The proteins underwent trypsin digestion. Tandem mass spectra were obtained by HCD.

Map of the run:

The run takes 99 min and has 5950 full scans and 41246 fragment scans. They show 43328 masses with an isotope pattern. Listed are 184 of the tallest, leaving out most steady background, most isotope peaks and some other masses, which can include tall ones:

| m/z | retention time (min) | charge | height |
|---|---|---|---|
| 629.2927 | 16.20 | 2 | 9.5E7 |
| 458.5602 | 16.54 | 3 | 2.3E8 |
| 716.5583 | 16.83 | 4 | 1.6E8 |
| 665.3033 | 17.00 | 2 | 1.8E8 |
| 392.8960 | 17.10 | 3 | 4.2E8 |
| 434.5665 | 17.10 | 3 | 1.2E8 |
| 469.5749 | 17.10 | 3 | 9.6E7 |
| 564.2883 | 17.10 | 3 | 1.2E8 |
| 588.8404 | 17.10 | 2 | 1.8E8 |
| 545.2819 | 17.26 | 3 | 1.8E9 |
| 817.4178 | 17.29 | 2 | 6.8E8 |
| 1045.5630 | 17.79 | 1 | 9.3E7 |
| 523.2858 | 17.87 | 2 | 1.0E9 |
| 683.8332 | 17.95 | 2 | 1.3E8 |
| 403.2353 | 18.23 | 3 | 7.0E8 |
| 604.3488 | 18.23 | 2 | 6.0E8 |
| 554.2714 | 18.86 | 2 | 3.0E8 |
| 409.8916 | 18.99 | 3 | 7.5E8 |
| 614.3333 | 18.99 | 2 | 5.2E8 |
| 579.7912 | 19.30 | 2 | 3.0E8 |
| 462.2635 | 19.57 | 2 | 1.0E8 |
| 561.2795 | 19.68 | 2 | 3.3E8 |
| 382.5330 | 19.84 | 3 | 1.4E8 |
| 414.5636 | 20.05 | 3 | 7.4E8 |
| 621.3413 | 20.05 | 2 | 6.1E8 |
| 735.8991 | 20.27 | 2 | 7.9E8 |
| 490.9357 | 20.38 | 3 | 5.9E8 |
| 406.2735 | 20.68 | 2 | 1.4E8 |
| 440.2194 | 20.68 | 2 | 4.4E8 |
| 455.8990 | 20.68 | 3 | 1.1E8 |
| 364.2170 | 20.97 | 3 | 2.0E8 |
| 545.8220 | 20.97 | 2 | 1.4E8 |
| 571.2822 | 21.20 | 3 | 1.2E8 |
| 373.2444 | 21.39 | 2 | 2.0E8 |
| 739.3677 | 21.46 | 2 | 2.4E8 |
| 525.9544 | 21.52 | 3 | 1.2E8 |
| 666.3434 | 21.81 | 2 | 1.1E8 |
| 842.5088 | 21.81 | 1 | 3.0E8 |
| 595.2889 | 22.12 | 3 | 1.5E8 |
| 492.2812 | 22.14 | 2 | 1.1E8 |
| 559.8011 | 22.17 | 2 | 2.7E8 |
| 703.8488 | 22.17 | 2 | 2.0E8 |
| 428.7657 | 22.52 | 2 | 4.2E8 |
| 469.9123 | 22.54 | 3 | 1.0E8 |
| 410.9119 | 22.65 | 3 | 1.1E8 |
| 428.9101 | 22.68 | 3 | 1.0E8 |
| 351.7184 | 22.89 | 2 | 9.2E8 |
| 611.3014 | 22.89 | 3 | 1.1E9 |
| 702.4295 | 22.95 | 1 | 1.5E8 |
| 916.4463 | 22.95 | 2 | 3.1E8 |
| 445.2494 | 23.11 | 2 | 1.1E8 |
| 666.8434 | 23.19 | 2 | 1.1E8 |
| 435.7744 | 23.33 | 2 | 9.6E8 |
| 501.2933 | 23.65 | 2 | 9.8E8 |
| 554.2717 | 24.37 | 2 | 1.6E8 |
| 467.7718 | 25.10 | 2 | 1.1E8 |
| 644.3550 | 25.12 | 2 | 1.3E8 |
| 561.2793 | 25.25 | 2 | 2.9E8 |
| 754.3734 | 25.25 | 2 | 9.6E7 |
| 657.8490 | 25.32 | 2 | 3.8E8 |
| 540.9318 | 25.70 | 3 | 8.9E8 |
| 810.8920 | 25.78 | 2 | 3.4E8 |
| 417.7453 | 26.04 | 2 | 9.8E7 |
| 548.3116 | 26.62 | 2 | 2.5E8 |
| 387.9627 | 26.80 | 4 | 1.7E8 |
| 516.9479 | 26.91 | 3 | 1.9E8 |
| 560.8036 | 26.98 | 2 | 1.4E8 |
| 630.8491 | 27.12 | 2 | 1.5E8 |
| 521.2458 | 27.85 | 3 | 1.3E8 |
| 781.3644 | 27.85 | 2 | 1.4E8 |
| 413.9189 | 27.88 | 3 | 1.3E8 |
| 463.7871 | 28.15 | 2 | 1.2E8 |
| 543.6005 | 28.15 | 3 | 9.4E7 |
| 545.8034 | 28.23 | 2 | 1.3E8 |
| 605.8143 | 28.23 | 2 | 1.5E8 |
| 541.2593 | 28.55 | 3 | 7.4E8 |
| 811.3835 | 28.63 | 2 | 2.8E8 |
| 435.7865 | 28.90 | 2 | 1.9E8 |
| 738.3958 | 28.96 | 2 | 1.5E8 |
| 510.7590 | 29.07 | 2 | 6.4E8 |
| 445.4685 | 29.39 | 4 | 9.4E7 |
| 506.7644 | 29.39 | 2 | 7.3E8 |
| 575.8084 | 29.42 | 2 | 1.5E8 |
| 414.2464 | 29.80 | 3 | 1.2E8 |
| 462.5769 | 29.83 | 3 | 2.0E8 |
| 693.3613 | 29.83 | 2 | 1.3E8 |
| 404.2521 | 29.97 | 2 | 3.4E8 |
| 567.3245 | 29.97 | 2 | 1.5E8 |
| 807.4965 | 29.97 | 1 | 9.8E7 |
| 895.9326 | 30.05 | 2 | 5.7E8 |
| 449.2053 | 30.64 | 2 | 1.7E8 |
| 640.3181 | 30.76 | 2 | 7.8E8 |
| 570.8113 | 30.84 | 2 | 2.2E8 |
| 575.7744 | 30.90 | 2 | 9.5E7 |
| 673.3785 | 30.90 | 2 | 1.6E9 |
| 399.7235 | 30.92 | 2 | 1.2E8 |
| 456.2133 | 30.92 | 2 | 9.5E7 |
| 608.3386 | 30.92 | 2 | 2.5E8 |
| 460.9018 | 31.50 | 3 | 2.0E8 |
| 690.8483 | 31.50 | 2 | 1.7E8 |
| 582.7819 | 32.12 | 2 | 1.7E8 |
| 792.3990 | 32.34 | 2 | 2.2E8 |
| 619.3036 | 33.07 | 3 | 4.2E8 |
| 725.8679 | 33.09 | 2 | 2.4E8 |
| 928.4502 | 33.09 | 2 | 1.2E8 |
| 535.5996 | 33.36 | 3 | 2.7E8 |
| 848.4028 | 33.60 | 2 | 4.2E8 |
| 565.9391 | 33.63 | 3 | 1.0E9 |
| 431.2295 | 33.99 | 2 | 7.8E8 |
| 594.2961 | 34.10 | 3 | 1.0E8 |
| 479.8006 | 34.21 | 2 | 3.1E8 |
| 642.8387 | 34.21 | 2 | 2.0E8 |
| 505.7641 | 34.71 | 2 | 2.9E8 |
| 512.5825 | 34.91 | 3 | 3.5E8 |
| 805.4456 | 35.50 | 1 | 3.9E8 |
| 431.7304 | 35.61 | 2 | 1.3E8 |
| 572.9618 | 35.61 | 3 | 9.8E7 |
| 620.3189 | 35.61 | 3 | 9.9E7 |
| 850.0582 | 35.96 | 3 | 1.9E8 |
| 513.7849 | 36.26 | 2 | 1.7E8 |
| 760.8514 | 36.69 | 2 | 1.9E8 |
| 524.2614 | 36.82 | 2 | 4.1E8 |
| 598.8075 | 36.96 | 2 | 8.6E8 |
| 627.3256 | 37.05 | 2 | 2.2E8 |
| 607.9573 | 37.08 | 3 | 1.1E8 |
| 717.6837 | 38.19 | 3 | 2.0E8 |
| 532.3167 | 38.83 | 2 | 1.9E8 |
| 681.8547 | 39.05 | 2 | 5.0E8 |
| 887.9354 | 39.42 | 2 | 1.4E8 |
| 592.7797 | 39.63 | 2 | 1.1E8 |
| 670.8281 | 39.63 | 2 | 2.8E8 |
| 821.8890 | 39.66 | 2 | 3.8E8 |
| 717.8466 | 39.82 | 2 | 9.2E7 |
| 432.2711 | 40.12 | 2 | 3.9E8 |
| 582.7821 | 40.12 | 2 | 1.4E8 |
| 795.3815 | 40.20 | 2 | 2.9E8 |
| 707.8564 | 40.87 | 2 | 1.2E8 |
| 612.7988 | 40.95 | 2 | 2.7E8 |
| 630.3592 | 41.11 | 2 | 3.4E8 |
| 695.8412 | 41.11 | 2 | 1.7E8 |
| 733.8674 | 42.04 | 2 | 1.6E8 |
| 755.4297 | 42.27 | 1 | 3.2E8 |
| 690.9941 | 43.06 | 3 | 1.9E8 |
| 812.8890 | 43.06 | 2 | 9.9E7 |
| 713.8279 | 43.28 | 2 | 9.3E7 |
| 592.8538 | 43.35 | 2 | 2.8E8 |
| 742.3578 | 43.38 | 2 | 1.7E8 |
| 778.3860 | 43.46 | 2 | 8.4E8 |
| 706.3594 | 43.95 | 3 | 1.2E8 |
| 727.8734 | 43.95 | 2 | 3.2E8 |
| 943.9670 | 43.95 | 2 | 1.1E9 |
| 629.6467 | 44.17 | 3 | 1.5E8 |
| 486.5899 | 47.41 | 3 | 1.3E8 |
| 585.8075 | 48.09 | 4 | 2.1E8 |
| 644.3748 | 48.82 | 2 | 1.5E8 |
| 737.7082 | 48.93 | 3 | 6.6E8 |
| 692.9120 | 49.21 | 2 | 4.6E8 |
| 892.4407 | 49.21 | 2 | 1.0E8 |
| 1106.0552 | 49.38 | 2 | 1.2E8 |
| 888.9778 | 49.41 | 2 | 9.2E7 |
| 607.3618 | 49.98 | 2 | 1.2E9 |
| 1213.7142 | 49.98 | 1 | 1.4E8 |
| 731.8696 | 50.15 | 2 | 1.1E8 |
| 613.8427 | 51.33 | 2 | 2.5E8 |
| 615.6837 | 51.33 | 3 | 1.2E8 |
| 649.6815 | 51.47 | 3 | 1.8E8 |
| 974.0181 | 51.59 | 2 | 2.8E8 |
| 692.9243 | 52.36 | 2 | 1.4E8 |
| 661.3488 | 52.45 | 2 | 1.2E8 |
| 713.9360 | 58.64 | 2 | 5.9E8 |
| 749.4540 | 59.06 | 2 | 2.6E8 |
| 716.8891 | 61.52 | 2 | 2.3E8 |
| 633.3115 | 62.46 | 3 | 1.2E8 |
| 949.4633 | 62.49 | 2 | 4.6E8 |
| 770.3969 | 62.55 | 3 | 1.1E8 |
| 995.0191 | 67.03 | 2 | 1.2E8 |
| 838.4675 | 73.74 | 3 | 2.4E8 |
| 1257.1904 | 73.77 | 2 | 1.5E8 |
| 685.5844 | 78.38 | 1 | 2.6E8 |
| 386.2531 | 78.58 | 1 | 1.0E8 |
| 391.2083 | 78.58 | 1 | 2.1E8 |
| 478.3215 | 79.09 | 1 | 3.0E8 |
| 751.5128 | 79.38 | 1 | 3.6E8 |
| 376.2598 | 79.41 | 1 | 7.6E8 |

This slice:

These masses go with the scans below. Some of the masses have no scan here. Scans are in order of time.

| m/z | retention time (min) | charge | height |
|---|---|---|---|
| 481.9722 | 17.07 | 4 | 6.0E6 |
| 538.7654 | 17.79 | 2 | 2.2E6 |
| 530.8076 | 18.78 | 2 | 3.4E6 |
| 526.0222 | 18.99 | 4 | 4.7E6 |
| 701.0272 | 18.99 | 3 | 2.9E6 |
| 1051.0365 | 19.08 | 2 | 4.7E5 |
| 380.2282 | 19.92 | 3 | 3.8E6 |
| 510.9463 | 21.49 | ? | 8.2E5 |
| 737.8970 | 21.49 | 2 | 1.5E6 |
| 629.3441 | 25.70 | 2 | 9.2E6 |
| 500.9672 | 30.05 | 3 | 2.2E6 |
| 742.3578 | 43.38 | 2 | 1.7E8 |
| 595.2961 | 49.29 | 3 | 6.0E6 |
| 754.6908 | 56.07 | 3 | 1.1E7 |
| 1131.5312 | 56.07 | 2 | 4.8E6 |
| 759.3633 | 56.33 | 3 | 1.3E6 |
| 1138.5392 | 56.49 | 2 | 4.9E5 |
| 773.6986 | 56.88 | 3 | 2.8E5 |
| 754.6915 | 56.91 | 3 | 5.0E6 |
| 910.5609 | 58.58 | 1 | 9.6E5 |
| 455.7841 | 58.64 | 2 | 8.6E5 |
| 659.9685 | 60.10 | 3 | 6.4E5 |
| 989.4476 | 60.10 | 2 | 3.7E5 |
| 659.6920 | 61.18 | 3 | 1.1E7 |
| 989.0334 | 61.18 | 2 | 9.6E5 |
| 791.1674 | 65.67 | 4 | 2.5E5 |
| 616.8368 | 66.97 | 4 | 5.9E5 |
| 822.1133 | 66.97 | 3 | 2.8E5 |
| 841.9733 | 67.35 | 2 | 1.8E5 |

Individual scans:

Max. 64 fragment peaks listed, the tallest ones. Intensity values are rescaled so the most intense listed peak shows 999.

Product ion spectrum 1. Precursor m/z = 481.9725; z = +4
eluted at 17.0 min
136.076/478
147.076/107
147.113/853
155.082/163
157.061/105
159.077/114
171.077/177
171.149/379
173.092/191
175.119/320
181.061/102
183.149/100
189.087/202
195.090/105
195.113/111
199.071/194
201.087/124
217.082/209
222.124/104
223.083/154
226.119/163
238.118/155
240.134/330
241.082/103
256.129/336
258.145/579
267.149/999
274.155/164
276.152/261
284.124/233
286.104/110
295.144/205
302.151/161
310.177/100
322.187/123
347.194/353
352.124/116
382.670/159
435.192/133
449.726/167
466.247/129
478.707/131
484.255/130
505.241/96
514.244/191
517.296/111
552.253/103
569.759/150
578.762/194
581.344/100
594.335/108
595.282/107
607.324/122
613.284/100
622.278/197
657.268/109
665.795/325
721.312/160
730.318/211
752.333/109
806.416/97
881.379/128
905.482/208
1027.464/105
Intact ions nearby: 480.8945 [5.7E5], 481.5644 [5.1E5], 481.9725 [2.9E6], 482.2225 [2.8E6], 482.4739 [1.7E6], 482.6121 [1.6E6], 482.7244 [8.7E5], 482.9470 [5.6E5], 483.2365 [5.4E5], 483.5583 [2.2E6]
Putative peptide: FFK[+43.0058]ESSEEEREHAEK, probability 65%; alternatively [+43.0058]-FFKESSEEEREHAEK, probability 20%
The doubt is over which residue is modified.
Assigned peaks under the best match: a2 (267.149) | y1 (147.113) | y2-H2O (258.145) | y3 (347.194) | y11++ (665.795) | y2 (276.152) | y12++ (730.318) | int ES (217.082) | b2 (295.144) | int ES-CO (189.087) | y10++ (622.278) | int ES-H2O (199.071) | y9++ (578.762) | y8++ (514.244) | int AE-CO (173.092) | y7++ (449.726) | b11++ (721.312) | y9-H2O++ (569.759) | y4 (484.255) | b3 (466.247) | b7-NH3 (881.379) | int AE (201.087) | b6-NH3 (752.333) | b4 (595.282) | y8 (1027.464) | int EREH (552.253) | y5 (613.284) | y8-H2O++ (505.241)

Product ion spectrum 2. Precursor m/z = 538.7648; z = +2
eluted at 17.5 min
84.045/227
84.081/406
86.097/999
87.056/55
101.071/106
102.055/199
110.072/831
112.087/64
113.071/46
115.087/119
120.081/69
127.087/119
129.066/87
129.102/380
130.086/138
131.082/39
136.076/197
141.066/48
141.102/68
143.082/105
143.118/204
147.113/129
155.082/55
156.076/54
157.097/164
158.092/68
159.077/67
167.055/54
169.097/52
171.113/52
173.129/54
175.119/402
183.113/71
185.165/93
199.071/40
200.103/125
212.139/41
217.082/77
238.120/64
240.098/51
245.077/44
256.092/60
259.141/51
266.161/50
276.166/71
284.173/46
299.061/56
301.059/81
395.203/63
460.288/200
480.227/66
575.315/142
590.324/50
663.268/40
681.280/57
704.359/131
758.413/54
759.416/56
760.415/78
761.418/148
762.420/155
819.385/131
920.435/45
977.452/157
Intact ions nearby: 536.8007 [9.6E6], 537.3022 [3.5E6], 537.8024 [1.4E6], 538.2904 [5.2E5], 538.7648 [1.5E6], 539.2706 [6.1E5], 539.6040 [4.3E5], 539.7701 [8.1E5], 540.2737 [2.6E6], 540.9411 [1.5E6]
Putative peptide: VGTDEDALTR, probability 99%
Assigned peaks: imm L/I (86.097) | y1 (175.119) | a2 (129.102) | imm E-H2O (84.045) | y4 (460.288) | imm E (102.055) | b2 (157.097) | y9 (977.452) | y5 (575.315) | y7 (819.385) | y6 (704.359) | y2 (276.166) | y1-NH3 (158.092) | y9-H2O++ (480.227) | imm R-NH3 (112.087) | y2-NH3 (259.141) | y8 (920.435)

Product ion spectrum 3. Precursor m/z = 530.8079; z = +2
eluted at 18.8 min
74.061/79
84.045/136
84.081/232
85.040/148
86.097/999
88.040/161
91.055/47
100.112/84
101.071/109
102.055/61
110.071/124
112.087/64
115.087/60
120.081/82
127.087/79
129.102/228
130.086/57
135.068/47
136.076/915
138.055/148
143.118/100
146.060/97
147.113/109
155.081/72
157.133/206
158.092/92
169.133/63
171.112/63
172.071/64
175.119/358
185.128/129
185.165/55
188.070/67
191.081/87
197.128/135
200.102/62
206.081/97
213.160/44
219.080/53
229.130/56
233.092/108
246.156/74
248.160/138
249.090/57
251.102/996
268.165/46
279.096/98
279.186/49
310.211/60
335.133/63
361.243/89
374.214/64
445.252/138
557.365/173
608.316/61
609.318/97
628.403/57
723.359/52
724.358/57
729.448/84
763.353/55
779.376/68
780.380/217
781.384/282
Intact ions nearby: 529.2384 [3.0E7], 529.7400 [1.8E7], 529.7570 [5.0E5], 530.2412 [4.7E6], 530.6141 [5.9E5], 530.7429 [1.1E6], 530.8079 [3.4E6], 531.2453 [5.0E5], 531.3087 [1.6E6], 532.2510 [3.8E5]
Putative peptide: IAM[+15.9949]TAPVITK, probability 99%
Assigned peaks: imm L/I (86.097) | imm K-NH3 (84.081) | y1-H2O (129.102) | a2 (157.133) | y5 (557.365) | y2 (248.160) | b2 (185.128) | y1 (147.113) | y3 (361.243) | y7 (729.448) | imm T (74.061) | int PVI (310.211) | y1-NH3 (130.086) | y6 (628.403) | y5++ (279.186) | b3-CH4SO (268.165)
Probably mixed in: DYGNYAQAR/2 at m/z 529.24, with y1 (175.119) | y2 (246.156) | b2 (279.096) | y3 (374.214) | y4 (445.252) | y5 (608.316) | y7 (779.376)

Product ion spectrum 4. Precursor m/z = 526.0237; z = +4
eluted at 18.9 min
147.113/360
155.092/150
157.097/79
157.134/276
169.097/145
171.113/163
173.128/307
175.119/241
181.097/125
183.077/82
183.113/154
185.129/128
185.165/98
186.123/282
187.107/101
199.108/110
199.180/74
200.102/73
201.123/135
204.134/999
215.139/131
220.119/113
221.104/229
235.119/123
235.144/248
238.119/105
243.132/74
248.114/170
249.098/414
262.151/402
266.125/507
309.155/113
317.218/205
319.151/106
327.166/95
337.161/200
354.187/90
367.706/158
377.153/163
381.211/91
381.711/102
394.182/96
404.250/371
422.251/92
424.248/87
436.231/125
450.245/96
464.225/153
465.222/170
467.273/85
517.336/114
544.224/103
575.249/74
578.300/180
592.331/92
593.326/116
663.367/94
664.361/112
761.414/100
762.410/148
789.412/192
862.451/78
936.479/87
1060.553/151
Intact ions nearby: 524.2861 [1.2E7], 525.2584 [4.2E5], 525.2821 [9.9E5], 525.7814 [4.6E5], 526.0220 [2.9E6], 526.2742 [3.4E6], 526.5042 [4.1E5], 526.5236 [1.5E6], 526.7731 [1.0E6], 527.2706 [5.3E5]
Putative peptide: LAQHQPTQHPTSEELSIGK, probability 99%
Assigned peaks: y2 (204.134) | y4 (404.250) | y1 (147.113) | y2-H2O (186.123) | a2 (157.134) | y3 (317.218) | int AQH (337.161) | b5 (578.300) | int AQHQ (465.222) | int HQPT (464.225) | y10 (1060.553) | b2 (185.129) | y5 (517.336) | int QPT-H2O (309.155) | int PTSEE (544.224) | y2-NH3 (187.107) | int QHQ (394.182) | b4 (450.245) | int QPT (327.166) | a4 (422.251) | y8 (862.451)

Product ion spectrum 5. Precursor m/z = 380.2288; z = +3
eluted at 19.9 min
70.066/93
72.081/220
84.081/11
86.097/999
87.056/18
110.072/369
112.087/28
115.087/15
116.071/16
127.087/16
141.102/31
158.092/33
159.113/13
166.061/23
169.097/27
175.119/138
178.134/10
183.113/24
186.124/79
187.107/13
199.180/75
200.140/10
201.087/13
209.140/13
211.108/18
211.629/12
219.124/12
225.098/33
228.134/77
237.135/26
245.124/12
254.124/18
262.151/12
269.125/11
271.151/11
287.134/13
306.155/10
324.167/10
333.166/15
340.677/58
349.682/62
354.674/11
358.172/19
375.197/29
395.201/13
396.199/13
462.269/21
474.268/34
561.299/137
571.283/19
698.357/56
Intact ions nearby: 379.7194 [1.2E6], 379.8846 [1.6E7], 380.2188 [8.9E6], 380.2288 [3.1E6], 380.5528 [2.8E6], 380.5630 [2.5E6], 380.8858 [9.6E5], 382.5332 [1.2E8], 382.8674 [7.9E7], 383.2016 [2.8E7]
Putative peptide: VNRPPLSLSR, probability 90%
Assigned peaks: imm L/I (86.097) | imm V (72.081) | y1 (175.119) | imm P (70.066) | a2 (186.124) | b9-NH3++ (474.268) | y1-NH3 (158.092) | imm R-NH3 (112.087) | y4 (462.269) | imm N (87.056) | y2-NH3 (245.124) | y2 (262.151) | int NR (271.151)

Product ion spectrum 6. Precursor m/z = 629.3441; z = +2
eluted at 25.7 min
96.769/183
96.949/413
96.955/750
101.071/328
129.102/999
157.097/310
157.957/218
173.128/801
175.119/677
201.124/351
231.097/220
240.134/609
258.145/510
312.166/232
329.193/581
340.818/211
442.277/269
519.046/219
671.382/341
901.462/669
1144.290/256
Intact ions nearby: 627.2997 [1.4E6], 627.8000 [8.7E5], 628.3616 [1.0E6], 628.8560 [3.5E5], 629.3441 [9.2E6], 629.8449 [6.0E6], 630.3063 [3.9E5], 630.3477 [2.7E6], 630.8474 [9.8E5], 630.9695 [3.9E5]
Putative peptide: GVTVTETQLPGR, probability 99%
Assigned peaks: a2 (129.102) | int VT-CO (173.128) | y1 (175.119) | y8 (901.462) | b3-H2O (240.134) | y3 (329.193) | b3 (258.145) | int VT (201.124) | y6 (671.382) | imm Q (101.071) | b2 (157.097) | y4 (442.277) | y3-NH3 (312.166) | int TE (231.097)

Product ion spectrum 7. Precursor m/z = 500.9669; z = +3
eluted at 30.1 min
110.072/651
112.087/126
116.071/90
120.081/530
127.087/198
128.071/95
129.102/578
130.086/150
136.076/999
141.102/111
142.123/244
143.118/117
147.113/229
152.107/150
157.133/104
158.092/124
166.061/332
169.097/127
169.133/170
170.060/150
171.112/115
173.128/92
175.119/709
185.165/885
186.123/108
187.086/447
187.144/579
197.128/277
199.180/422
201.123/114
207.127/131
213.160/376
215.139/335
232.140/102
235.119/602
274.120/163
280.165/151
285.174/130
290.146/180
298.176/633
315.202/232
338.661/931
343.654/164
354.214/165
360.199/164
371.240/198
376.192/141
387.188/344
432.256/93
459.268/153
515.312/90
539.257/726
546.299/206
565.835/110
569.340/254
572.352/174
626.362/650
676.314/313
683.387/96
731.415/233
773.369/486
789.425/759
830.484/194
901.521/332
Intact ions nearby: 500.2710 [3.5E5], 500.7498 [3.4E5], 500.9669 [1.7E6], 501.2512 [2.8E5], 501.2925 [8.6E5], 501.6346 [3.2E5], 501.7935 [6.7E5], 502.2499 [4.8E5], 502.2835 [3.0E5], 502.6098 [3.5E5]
Putative peptide: LTQQKAEGALSLLK selected as M+1, probability 70%; alternatively another sequence or form, probability 30%
Assigned peaks: y3++ (187.144) | y1-H2O (129.102) | b2 (215.139) | y9 (901.521) | b2-H2O (197.128) | a3 (315.202) | y1 (147.113) | y8 (830.484) | y1-NH3 (130.086) | y10++ (515.312)

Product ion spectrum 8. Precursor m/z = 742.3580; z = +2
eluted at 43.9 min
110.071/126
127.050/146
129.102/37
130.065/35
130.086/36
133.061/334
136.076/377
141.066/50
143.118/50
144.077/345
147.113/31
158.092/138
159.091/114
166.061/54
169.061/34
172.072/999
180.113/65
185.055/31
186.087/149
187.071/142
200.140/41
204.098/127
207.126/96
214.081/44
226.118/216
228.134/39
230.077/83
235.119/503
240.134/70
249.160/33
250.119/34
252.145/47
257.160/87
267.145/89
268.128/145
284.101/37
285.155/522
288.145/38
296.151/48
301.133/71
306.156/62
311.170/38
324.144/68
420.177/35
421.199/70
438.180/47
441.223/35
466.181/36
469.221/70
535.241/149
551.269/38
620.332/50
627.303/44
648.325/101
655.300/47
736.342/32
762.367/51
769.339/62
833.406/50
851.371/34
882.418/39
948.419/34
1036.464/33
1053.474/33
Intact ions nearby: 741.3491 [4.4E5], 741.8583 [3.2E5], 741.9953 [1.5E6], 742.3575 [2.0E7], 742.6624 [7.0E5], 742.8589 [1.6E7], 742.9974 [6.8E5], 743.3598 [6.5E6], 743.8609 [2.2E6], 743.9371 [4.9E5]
Putative peptide: NGIYAPHWNINAN, probability 55%; alternatively another sequence or form, probability 45%
Assigned peaks: b2 (172.072) | b3 (285.155) | int PH (235.119) | imm Y (136.076) | a2 (144.077) | y1 (133.061) | int PHWN (535.241) | y2-H2O (186.087) | b3-NH3 (268.128) | y2-NH3 (187.071) | y2 (204.098) | imm H (110.071) | imm W (159.091) | int PHWNI (648.325) | b3-H2O (267.145) | a3 (257.160) | int PHW (421.199) | int YAPH (469.221) | int HW (324.144) | int APH (306.156) | int PHWNIN (762.367) | int HW-CO (296.151) | int NI-CO (200.140) | int NI (228.134) | int HWNI (551.269) | y7-NH3 (851.371) | b9-NH3 (1036.464) | b7-NH3 (736.342)

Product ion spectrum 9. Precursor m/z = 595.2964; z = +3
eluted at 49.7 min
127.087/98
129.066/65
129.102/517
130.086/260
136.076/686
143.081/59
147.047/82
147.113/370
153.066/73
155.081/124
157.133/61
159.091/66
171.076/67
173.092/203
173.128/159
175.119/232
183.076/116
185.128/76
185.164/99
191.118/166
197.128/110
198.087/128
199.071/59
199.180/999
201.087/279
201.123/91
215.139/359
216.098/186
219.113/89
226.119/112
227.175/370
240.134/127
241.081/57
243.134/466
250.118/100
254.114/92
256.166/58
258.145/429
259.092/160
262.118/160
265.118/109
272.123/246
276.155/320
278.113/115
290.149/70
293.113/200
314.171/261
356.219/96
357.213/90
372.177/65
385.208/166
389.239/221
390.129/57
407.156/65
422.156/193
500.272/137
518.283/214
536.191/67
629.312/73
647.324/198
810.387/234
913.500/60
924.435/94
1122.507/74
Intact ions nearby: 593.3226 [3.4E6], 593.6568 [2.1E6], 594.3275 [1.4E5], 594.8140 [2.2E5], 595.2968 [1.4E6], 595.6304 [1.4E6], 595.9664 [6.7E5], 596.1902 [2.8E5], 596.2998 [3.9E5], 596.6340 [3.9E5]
Putative peptide: ILEAAFNTNYEEIEK, probability 99%
Assigned peaks: a2 (199.180) | imm Y (136.076) | y1-H2O (129.102) | int LE (243.134) | y2-H2O (258.145) | b2 (227.175) | y1 (147.113) | int LE-CO (215.139) | y2 (276.155) | int EA (201.087) | int LEA (314.171) | y1-NH3 (130.086) | int EAA (272.123) | y6 (810.387) | y3 (389.239) | y4 (518.283) | int EA-CO (173.092) | int YE (293.113) | y5 (647.324) | int YEE (422.156) | int NT (216.098) | int AF-CO (191.118) | int LEAA (385.208) | int EE (259.092) | int FN (262.118) | y4-H2O (500.272) | int NT-H2O (198.087) | int EA-H2O (183.076) | int NY (278.113) | int YE-CO (265.118) | int NY-CO (250.118) | b3 (356.219) | y7 (924.435) | int EAA-H2O (254.114) | int AF (219.113) | y5-H2O (629.312) | int AAF (290.149) | int EEI (372.177) | int NYE (407.156) | int AA (143.081) | int EE-H2O (241.081)

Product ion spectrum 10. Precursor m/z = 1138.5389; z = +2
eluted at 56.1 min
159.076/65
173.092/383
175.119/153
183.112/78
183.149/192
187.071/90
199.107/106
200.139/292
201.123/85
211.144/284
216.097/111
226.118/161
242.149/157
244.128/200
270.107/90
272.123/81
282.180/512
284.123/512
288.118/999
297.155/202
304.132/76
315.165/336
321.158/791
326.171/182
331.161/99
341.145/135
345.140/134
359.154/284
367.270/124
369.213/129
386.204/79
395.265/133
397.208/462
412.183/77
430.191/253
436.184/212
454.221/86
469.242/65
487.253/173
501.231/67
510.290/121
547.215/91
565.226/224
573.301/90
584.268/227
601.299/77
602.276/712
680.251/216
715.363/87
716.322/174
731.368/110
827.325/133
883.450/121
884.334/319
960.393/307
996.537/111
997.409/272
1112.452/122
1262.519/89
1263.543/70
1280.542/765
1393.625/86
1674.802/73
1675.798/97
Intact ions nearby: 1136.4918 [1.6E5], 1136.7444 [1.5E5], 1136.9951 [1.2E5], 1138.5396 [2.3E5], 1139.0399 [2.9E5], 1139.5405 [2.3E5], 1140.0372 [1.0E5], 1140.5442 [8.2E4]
Putative peptide: TADAKDPLAIPADLGFDEDC[+71.0371]K, probability 75%; alternatively another sequence or form, probability 25%
Assigned peaks: b3 (288.118) | y2 (321.158) | y11 (1280.542) | b6 (602.276) | int PLA (282.180) | int PAD (284.123) | int DPLA (397.208) | b2 (173.092) | int DAK (315.165) | y7 (884.334) | int AK (200.139) | b4 (359.154) | int PL (211.144) | int DAKD (430.191) | b6-H2O (584.268) | y4 (565.226) | y5 (680.251) | y3 (436.184) | int KD (244.128) | int PL-CO (183.149) | int DPL (326.171) | b5 (487.253) | b4-H2O (341.145) | int PLAI (395.265) | y6 (827.325) | y9 (1112.452) | b9 (883.450) | b10 (996.537) | a4 (331.161) | y15 isotope (1675.798) | y4-H2O (547.215) | int AD (187.071) | b3-H2O (270.107) | y12 (1393.625) | int ADAK (386.204) | int PADLGF (601.299) | y2-NH3 (304.132) | y15 (1674.802) | int AD-CO (159.076) | b5-H2O (469.242)

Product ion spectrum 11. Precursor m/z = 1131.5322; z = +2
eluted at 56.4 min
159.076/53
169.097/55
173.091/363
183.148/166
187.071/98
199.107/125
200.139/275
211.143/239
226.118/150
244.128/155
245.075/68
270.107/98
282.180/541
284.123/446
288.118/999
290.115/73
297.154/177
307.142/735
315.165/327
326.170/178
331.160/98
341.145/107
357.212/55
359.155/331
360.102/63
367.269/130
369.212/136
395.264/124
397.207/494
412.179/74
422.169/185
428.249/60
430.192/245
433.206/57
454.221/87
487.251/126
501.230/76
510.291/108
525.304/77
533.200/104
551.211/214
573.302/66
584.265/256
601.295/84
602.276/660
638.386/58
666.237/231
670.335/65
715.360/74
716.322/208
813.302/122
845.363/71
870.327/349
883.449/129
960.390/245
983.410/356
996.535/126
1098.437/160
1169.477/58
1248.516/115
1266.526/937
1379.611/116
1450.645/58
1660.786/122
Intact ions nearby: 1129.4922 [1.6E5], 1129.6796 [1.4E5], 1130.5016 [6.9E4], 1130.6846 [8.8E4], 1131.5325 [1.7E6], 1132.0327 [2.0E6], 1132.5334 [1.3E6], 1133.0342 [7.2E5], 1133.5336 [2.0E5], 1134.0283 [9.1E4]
Putative peptide: TADAKDPLAIPADLGFDEDC[+57.0215]K, probability 99%
Assigned peaks: b3 (288.118) | y11 (1266.526) | y2 (307.142) | b6 (602.276) | int PLA (282.180) | int DPLA (397.207) | int PAD (284.123) | b2 (173.091) | y8 (983.410) | y7 (870.327) | b4 (359.155) | int DAK (315.165) | int AK (200.139) | b6-H2O (584.265) | int DAKD (430.192) | int PL (211.143) | y5 (666.237) | y4 (551.211) | y3 (422.169) | int DPL (326.170) | int PL-CO (183.148) | y9 (1098.437) | int KD (244.128) | b9 (883.449) | b10 (996.535) | b5 (487.251) | int PLAI (395.264) | y6 (813.302) | y15 (1660.786) | y12 (1379.611) | y11-H2O (1248.516) | b4-H2O (341.145) | y4-H2O (533.200) | a4 (331.160) | b3-H2O (270.107) | int AD (187.071) | int PADLGF (601.295) | y2-NH3 (290.115) | int DE (245.075) | int DED (360.102) | y13 (1450.645) | y10 (1169.477) | int DLGF (433.206) | int PA (169.097) | int AD-CO (159.076)

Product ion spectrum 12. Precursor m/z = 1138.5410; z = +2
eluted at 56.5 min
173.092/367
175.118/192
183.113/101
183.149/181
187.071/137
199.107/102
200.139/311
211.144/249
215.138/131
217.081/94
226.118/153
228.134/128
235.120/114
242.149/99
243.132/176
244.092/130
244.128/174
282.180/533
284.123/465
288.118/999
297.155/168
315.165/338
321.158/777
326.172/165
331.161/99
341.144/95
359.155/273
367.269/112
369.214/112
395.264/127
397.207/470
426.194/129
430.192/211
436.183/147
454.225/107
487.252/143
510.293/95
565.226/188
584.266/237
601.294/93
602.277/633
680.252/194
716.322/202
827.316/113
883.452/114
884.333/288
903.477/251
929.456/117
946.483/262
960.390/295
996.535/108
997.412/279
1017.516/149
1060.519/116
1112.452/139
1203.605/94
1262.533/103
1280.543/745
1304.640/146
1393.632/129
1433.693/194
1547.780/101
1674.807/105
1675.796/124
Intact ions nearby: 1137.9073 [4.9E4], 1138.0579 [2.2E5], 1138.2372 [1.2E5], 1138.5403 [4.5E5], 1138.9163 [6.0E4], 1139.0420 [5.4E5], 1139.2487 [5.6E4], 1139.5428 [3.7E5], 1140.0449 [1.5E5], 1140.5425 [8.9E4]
Against scan 11, this peptide measures about 14.02 Da heavier. The peaks in common include that scan's b2, b3, b4, b5, b6, b9 and b10. Shifted by that mass: scan 11's y2 to 321.158, y3 to 436.183, y4 to 565.226, y5 to 680.252, y6 to 827.316.
Putative peptide: TADAKDPLAIPADLGFDEDC[+71.0371]K, probability 75%; alternatively another sequence or form, probability 25%
Assigned peaks: b3 (288.118) | y2 (321.158) | y11 (1280.543) | b6 (602.277) | int PLA (282.180) | int DPLA (397.207) | int PAD (284.123) | b2 (173.092) | int DAK (315.165) | int AK (200.139) | y7 (884.333) | y8 (997.412) | b4 (359.155) | int PL (211.144) | b6-H2O (584.266) | int DAKD (430.192) | y5 (680.252) | y4 (565.226) | int PL-CO (183.149) | int KD (244.128) | int DPL (326.172) | y3 (436.183) | b5 (487.252) | y9 (1112.452) | int AD (187.071) | y12 (1393.632) | int PLAI (395.264) | b9 (883.452) | y6 (827.316) | b10 (996.535) | int PADLG (454.225) | y15 (1674.807) | y11-H2O (1262.533) | a4 (331.161) | b4-H2O (341.144) | int PADLGF (601.294)

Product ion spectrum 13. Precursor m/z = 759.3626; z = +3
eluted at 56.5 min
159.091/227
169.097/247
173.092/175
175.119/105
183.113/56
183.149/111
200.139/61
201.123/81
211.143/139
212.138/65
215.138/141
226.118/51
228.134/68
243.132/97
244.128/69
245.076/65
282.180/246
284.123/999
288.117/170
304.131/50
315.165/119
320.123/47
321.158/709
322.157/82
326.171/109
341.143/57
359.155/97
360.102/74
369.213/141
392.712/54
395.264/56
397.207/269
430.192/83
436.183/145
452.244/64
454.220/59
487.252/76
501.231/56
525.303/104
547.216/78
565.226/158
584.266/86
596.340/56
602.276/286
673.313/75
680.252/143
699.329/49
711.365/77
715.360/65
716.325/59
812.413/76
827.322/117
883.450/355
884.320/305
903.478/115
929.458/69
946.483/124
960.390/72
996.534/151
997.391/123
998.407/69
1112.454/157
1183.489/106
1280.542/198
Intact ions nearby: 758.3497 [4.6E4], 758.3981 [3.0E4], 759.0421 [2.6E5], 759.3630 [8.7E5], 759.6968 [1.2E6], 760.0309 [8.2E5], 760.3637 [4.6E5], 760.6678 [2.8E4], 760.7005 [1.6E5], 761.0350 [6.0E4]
Against scan 11, this peptide measures about 14.02 Da heavier. The peaks in common include scan 11's b2, b3, b4, b5, b6, b9 and b10. Moved by the same mass: that scan's y2 to 321.158, y3 to 436.183, y4 to 565.226, y5 to 680.252, y6 to 827.322.
Putative peptide: TADAKDPLAIPADLGFDEDC[+71.0371]K, probability 75%; alternatively another sequence or form, probability 25%
Assigned peaks: int PAD (284.123) | y2 (321.158) | b9 (883.450) | b6 (602.276) | int DPLA (397.207) | int PLA (282.180) | y11 (1280.542) | b2 (173.092) | b3 (288.117) | y4 (565.226) | y9 (1112.454) | b10 (996.534) | y3 (436.183) | y5 (680.252) | int DAK (315.165) | y6 (827.322) | int DPL (326.171) | y10 (1183.489) | b4 (359.155) | b6-H2O (584.266) | int DAKD (430.192) | y4-H2O (547.216) | b8 (812.413) | b5 (487.252) | int DED (360.102) | b5++ (244.128) | b4-H2O (341.143) | int PLAI (395.264) | y2-NH3 (304.131) | b7 (699.329) | int GFD (320.123)

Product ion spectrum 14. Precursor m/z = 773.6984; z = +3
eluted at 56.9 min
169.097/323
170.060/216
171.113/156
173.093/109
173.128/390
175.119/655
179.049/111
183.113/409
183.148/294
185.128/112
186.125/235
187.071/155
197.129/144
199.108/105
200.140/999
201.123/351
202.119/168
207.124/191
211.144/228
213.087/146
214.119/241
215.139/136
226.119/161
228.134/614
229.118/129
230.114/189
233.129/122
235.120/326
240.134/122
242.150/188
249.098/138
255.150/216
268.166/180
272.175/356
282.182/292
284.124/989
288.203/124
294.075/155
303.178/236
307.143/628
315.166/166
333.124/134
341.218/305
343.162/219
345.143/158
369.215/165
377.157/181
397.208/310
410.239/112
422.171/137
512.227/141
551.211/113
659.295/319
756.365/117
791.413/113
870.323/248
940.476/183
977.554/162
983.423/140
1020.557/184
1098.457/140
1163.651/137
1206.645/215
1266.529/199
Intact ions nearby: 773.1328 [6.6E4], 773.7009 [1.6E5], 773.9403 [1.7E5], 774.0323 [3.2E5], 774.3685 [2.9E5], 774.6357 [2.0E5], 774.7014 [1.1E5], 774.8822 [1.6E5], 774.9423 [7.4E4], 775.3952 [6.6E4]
Compared with scan 11, the neutral mass is about 57.02 Da heavier. The peaks in common include that scan's y2, y3, y4, y7, y8, y9 and y11. Moved by the same mass: that scan's b2 to 230.114, b3 to 345.143, b6 to 659.295, b9 to 940.476.
Putative peptide: [+57.0215]-TADAKDPLAIPADLGFDEDC[+57.0215]K, probability 60%; alternatively TAD[+57.0215]AKDPLAIPADLGFDEDC[+57.0215]K, probability 5%; alternatively another sequence or form, probability 35%
The doubt is over which residue is modified.
Assigned peaks under the best match: y2 (307.143) | b6 (659.295) | y7 (870.323) | y11 (1266.529) | b2 (230.114) | b9 (940.476) | a2 (202.119) | b3 (345.143) | y8 (983.423) | y9 (1098.457) | y3 (422.171) | b7 (756.365) | y4 (551.211)

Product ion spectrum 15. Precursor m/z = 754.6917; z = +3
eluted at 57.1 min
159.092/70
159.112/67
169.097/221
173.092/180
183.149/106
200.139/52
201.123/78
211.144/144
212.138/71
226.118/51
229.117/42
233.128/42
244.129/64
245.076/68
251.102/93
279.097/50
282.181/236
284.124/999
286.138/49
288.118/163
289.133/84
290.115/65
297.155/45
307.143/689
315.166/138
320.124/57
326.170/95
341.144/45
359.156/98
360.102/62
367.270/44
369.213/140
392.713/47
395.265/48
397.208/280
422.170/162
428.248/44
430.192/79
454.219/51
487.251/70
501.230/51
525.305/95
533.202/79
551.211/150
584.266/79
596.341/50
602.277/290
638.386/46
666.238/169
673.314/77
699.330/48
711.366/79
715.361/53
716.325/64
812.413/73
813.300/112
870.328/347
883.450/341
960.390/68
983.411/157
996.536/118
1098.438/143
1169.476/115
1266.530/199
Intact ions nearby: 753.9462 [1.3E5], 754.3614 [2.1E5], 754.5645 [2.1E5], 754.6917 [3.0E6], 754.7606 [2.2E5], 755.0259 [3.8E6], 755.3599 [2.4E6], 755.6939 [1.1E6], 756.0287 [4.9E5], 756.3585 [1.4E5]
Same neutral mass as scan 11, in a different charge state. The peaks in common include that scan's y4, y5, y6, y7, y8, y9, y10 and y11.
Putative peptide: TADAKDPLAIPADLGFDEDC[+57.0215]K, probability 99%
Assigned peaks: int PAD (284.124) | y2 (307.143) | y7 (870.328) | b9 (883.450) | b6 (602.277) | int DPLA (397.208) | int PLA (282.181) | int PA (169.097) | y11 (1266.530) | b2 (173.092) | y5 (666.238) | b3 (288.118) | y3 (422.170) | y8 (983.411) | y4 (551.211) | int PL (211.144) | y9 (1098.438) | int DAK (315.166) | b10 (996.536) | y10 (1169.476) | y6 (813.300) | int PL-CO (183.149) | b4 (359.156) | int DPL (326.170) | y2-H2O (289.133) | int DAKD (430.192) | y4-H2O (533.202) | b6-H2O (584.266) | int DL-CO (201.123) | b8 (812.413) | b5 (487.251) | int DE (245.076) | y2-NH3 (290.115) | b5++ (244.129) | int DED (360.102) | int GFD (320.124) | int AK (200.139) | int DLG (286.138) | b7 (699.330) | int PLAI (395.265) | b4-H2O (341.144) | int DL (229.117)

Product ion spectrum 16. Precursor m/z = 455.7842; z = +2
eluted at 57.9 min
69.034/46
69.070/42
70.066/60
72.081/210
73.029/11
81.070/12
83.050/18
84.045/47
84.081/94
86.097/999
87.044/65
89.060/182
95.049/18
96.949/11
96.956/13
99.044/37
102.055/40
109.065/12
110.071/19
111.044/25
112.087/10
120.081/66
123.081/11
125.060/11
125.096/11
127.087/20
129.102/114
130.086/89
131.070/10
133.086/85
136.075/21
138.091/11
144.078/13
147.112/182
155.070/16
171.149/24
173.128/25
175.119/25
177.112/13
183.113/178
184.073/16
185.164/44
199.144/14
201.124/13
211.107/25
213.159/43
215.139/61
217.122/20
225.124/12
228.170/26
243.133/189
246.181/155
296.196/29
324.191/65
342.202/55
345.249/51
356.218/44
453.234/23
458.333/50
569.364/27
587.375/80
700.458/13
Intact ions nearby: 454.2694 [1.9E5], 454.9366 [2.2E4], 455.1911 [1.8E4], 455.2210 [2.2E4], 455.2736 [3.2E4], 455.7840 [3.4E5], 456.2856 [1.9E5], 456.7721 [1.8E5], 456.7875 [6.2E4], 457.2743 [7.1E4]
Putative peptide: [-17.0265]-QVIELVVK, probability 99%
Assigned peaks: imm L/I (86.097) | imm V (72.081) | int IE (243.133) | y1 (147.112) | a2 (183.113) | y2 (246.181) | y1-H2O (129.102) | imm K-NH3 (84.081) | y1-NH3 (130.086) | y5 (587.375) | b3 (324.191) | int IE-CO (215.139) | int VIE (342.202) | y3 (345.249) | y4 (458.333) | a1 (84.045) | int VI-CO (185.164) | int IEL (356.218) | int VI (213.159) | imm E (102.055) | a3 (296.196) | y5-H2O (569.364) | y2-H2O (228.170) | b2 (211.107) | int VV-CO (171.149) | b4 (453.234) | int VV (199.144) | y6 (700.458) | int IE-H2O (225.124)

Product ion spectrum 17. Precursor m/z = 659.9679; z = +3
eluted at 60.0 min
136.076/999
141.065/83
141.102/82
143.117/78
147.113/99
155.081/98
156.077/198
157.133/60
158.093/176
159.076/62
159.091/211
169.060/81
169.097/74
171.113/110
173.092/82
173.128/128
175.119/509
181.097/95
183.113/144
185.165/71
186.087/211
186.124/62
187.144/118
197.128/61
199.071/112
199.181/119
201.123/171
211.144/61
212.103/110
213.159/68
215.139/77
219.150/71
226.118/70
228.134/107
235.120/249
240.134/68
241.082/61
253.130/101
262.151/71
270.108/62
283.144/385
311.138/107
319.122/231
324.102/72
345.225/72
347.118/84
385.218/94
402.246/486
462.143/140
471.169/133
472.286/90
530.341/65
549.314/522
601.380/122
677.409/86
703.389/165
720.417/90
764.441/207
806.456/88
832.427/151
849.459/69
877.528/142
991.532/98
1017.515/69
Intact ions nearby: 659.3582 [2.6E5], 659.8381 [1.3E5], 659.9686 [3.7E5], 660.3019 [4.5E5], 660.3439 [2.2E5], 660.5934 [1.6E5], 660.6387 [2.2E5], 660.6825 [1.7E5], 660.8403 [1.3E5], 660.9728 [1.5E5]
Putative peptide: FYC[+57.0215]WDTAGQEK[+43.0058]FGGLR, probability 90%
Assigned peaks: imm Y (136.076) | y5 (549.314) | y1 (175.119) | y4 (402.246) | a2 (283.144) | int C[+57.0215]W-CO (319.122) | imm W (159.091) | int GQ (186.087) | y1-NH3 (158.093) | y6-NH3 (703.389) | y7-NH3 (832.427) | int C[+57.0215]WD (462.143) | b3 (471.169) | int GL (171.113) | int GGL (228.134) | b2 (311.138) | int TA-H2O (155.081) | y4-NH3 (385.218) | y6 (720.417) | int C[+57.0215]W (347.118) | int TA (173.092) | int GL-CO (143.117) | int YC[+57.0215] (324.102) | y3 (345.225) | y9-NH3 (1017.515) | y7 (849.459)

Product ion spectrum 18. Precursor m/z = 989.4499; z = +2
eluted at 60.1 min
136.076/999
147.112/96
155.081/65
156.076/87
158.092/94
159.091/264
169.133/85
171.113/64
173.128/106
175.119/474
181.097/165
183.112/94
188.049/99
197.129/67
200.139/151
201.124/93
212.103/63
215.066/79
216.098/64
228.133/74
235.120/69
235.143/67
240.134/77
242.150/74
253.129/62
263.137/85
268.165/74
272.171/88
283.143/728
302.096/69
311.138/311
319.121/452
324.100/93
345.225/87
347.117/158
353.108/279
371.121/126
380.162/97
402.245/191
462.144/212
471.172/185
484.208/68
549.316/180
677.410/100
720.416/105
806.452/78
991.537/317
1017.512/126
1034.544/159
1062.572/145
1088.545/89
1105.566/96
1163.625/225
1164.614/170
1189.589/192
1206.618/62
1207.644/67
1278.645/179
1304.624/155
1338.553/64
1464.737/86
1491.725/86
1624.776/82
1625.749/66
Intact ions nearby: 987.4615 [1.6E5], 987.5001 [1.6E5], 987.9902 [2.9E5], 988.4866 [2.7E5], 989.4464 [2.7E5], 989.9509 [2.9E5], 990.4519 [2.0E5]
The same neutral mass and time as scan 17, whose b2, b3, y3, y4, y5 and y6 are here too. So it is probably the same peptide, although on its own this scan gives no match.
Putative peptide: unidentified

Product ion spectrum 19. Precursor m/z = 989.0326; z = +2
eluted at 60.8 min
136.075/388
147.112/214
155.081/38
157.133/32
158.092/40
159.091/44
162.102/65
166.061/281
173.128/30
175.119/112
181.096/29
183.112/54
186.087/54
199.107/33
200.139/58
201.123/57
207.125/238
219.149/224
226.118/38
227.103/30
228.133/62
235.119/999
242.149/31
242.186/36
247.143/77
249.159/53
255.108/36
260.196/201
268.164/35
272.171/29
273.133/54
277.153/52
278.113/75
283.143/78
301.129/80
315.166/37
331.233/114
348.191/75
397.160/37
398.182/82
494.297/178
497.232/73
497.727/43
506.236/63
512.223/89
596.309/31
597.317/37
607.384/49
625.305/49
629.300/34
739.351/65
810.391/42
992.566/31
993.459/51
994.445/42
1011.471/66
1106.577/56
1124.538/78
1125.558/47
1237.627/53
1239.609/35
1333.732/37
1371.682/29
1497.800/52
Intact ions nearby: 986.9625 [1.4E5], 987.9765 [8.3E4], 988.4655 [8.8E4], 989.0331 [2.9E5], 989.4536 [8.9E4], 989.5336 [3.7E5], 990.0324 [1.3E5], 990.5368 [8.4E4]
Putative peptide: FVPHYNLNANSIIYALK, probability 50%; alternatively FVPHYNLNANSILYALK, probability 50%
These differ only by I and L, which have the same mass.
Assigned peaks under the best match: imm Y (136.075) | a2 (219.149) | y1 (147.112) | y2 (260.196) | y4 (494.297) | y3 (331.233) | int PHYN (512.223) | int PHY (398.182) | b2 (247.143) | int IYA (348.191) | int PHYNLN (739.351) | y5 (607.384) | int PHYNL (625.305) | y12 (1333.732) | int NSI (315.166) | y2-H2O (242.186) | b11-H2O (1239.609) | b11++ (629.300) | y9 (992.566)

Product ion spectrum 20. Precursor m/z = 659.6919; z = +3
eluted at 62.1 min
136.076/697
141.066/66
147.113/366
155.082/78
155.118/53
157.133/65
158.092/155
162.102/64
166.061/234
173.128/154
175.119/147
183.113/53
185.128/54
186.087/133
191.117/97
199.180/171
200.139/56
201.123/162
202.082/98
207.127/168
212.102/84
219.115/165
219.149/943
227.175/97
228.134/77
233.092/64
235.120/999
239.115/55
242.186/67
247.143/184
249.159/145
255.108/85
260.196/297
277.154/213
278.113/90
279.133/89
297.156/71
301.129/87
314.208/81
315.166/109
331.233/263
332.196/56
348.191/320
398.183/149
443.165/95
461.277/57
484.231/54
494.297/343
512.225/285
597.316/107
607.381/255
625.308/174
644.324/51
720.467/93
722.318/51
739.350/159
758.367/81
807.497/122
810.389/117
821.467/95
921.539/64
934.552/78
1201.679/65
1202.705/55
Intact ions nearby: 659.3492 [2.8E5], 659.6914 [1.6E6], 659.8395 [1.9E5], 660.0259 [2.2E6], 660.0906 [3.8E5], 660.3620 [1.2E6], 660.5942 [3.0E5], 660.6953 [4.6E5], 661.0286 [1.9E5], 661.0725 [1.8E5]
Putative peptide: FVPHYNLNANSIIYALK, probability 50%; alternatively FVPHYNLNANSILYALK, probability 50%
These differ only by I and L, which have the same mass.
Assigned peaks under the best match: a2 (219.149) | imm Y (136.076) | y1 (147.113) | y4 (494.297) | int IYA (348.191) | y2 (260.196) | int PHYN (512.225) | y3 (331.233) | y5 (607.381) | b2 (247.143) | int PHYNL (625.308) | int PHYNLN (739.350) | int PHY (398.183) | y7 (807.497) | int NSI (315.166) | y6 (720.467) | y3-NH3 (314.208) | b6 (758.367) | int NSI-H2O (297.156) | y2-H2O (242.186) | y8 (921.539) | y8++ (461.277) | b5 (644.324)

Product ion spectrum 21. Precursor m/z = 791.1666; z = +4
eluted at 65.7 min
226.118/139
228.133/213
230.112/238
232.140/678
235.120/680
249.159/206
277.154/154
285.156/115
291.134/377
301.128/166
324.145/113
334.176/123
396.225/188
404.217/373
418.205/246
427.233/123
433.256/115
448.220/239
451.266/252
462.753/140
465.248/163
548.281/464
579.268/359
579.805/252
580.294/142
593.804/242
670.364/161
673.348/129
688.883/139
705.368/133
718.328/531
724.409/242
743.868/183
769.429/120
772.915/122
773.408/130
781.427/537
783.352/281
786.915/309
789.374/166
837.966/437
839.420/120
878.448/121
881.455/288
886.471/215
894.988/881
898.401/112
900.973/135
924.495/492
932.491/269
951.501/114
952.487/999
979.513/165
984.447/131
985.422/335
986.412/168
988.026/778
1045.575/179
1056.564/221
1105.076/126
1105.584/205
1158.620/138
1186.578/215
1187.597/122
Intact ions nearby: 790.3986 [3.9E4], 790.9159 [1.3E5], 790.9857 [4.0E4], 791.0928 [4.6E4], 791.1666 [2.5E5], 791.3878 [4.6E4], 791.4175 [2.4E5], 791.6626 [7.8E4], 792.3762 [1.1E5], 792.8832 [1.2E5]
Putative peptide: LYRN[+0.9840]GIYAPHWNINANSLLYVIRGEGR selected as M+1, probability 90%
Assigned peaks: b8 (952.487) | y16++ (894.988) | y17++ (988.026) | int PH (235.120) | y2 (232.140) | y14++ (781.427) | a8 (924.495) | b4 (548.281) | y15++ (837.966) | b7 (881.455) | y8-NH3 (932.491) | y4 (418.205) | b10++ (593.804) | y13++ (724.409) | y18++ (1056.564) | y16-NH3++ (886.471) | int NI (228.133) | a2 (249.159) | y19++ isotope (1105.584) | b12++ (743.868) | y9-NH3 (1045.575) | int WN (301.128) | y17-NH3++ (979.513) | y6-NH3 (670.364) | b2 (277.154) | y12++ (688.883) | y19++ (1105.076) | int GIY (334.176) | y14-NH3++ (772.915) | y7-NH3 (769.429) | b3 (433.256) | int HW (324.145)

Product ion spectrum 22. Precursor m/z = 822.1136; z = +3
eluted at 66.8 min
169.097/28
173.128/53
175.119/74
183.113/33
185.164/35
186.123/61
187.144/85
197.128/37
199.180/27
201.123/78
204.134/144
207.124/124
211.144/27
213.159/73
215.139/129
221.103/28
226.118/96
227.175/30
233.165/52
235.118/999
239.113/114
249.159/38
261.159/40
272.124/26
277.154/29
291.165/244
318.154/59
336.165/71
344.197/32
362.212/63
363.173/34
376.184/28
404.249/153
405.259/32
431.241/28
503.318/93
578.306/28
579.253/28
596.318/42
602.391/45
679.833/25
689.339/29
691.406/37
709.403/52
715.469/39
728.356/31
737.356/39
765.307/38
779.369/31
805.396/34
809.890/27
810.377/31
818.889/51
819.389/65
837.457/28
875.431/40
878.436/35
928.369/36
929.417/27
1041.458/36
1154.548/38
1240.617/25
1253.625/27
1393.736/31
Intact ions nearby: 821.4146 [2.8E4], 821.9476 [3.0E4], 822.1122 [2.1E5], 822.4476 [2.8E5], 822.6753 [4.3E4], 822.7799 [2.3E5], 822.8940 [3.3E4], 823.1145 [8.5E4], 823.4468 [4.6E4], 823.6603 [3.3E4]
Putative peptide: PHTIFLPQHTDADYILVVLSGK, probability 99%
Assigned peaks: b2 (235.118) | y3 (291.165) | y4 (404.249) | y2 (204.134) | int TI (215.139) | a2 (207.124) | int HT (239.113) | int PQ (226.118) | y5 (503.318) | int TI-CO (187.144) | int LS (201.123) | int LV (213.159) | b3 (336.165) | b14++ isotope (819.389) | y2-H2O (186.123) | b3-H2O (318.154) | int LS-CO (173.128) | b6 (709.403) | int IF-CO (233.165) | b14++ (818.889) | y6 (602.391) | b5 (596.318) | int IF (261.159) | b15++ (875.431) | b13++ (737.356) | y7 (715.469) | int YI-CO (249.159) | int TI-H2O (197.128) | int LV-CO (185.164) | int LS-H2O (183.113) | b13-H2O++ (728.356) | b14-NH3++ (810.377) | int IL (227.175) | int YI (277.154) | b5-H2O (578.306) | b4-H2O (431.241) | int PQHTD (579.253) | int HT-H2O (221.103) | int LP (211.144) | b14-H2O++ (809.890) | int IL-CO (199.180)

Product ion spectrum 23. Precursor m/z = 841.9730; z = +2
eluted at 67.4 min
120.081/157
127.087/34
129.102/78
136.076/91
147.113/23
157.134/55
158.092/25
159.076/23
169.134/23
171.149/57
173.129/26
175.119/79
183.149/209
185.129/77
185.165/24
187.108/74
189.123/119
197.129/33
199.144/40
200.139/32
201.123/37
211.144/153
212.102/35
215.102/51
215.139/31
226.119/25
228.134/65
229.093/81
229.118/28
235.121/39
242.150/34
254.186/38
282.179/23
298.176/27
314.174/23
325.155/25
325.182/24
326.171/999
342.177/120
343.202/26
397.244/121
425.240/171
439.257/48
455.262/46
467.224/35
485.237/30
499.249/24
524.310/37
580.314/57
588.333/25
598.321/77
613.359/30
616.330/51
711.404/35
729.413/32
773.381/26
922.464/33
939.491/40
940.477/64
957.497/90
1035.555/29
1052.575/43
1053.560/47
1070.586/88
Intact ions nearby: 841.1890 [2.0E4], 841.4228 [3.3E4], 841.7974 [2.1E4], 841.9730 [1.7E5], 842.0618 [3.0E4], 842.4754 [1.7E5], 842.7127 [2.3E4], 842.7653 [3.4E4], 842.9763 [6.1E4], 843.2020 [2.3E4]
Putative peptide: LAGTSSVINNLPLDVVA, probability 99%
Assigned peaks: int PLD (326.171) | int PLDV (425.240) | int INN (342.177) | y2 (189.123) | b10 (957.497) | b11 (1070.586) | b2 (185.129) | b7-H2O (598.321) | b10-NH3 (940.477) | a2 (157.134) | b7 (616.330) | int LPLD (439.257) | b11-NH3 (1053.560) | int INNL (455.262) | b11-H2O (1052.575) | b10-H2O (939.491) | int PLDVV (524.310) | b8-H2O (711.404) | b3 (242.150) | b8 (729.413) | y6 (613.359) | a7 (588.333) | b6-H2O (499.249) | int DVV (314.174)

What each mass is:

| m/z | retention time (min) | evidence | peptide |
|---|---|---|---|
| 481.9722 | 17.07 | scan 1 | FFK[+43.0058]ESSEEEREHAEK (site uncertain) |
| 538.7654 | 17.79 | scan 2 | VGTDEDALTR |
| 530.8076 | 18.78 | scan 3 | IAM[+15.9949]TAPVITK |
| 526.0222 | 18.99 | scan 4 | LAQHQPTQHPTSEELSIGK |
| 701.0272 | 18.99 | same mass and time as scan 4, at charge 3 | LAQHQPTQHPTSEELSIGK |
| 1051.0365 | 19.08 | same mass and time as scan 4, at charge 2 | LAQHQPTQHPTSEELSIGK |
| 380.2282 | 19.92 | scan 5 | VNRPPLSLSR |
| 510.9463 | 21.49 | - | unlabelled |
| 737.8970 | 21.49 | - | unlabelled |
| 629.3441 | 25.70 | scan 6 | GVTVTETQLPGR |
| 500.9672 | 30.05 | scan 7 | LTQQKAEGALSLLK selected as M+1 (uncertain) |
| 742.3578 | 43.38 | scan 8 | NGIYAPHWNINAN (uncertain) |
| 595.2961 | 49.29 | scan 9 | ILEAAFNTNYEEIEK |
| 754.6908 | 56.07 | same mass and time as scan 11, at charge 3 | TADAKDPLAIPADLGFDEDC[+57.0215]K |
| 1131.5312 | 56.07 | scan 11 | TADAKDPLAIPADLGFDEDC[+57.0215]K |
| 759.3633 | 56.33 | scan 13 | TADAKDPLAIPADLGFDEDC[+71.0371]K (uncertain) |
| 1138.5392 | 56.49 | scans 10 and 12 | TADAKDPLAIPADLGFDEDC[+71.0371]K (uncertain) |
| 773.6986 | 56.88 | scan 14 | [+57.0215]-TADAKDPLAIPADLGFDEDC[+57.0215]K (uncertain) |
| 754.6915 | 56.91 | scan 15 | TADAKDPLAIPADLGFDEDC[+57.0215]K |
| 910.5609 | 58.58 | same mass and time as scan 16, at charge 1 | [-17.0265]-QVIELVVK |
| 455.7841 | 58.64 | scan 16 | [-17.0265]-QVIELVVK |
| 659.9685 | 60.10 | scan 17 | FYC[+57.0215]WDTAGQEK[+43.0058]FGGLR |
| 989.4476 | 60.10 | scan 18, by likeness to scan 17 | FYC[+57.0215]WDTAGQEK[+43.0058]FGGLR |
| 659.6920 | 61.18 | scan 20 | FVPHYNLNANSIIYALK (I or L uncertain) |
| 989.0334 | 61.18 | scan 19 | FVPHYNLNANSIIYALK (I or L uncertain) |
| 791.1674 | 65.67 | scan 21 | LYRN[+0.9840]GIYAPHWNINANSLLYVIRGEGR selected as M+1 |
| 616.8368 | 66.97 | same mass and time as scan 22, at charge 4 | PHTIFLPQHTDADYILVVLSGK |
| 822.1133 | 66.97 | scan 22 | PHTIFLPQHTDADYILVVLSGK |
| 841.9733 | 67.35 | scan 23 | LAGTSSVINNLPLDVVA |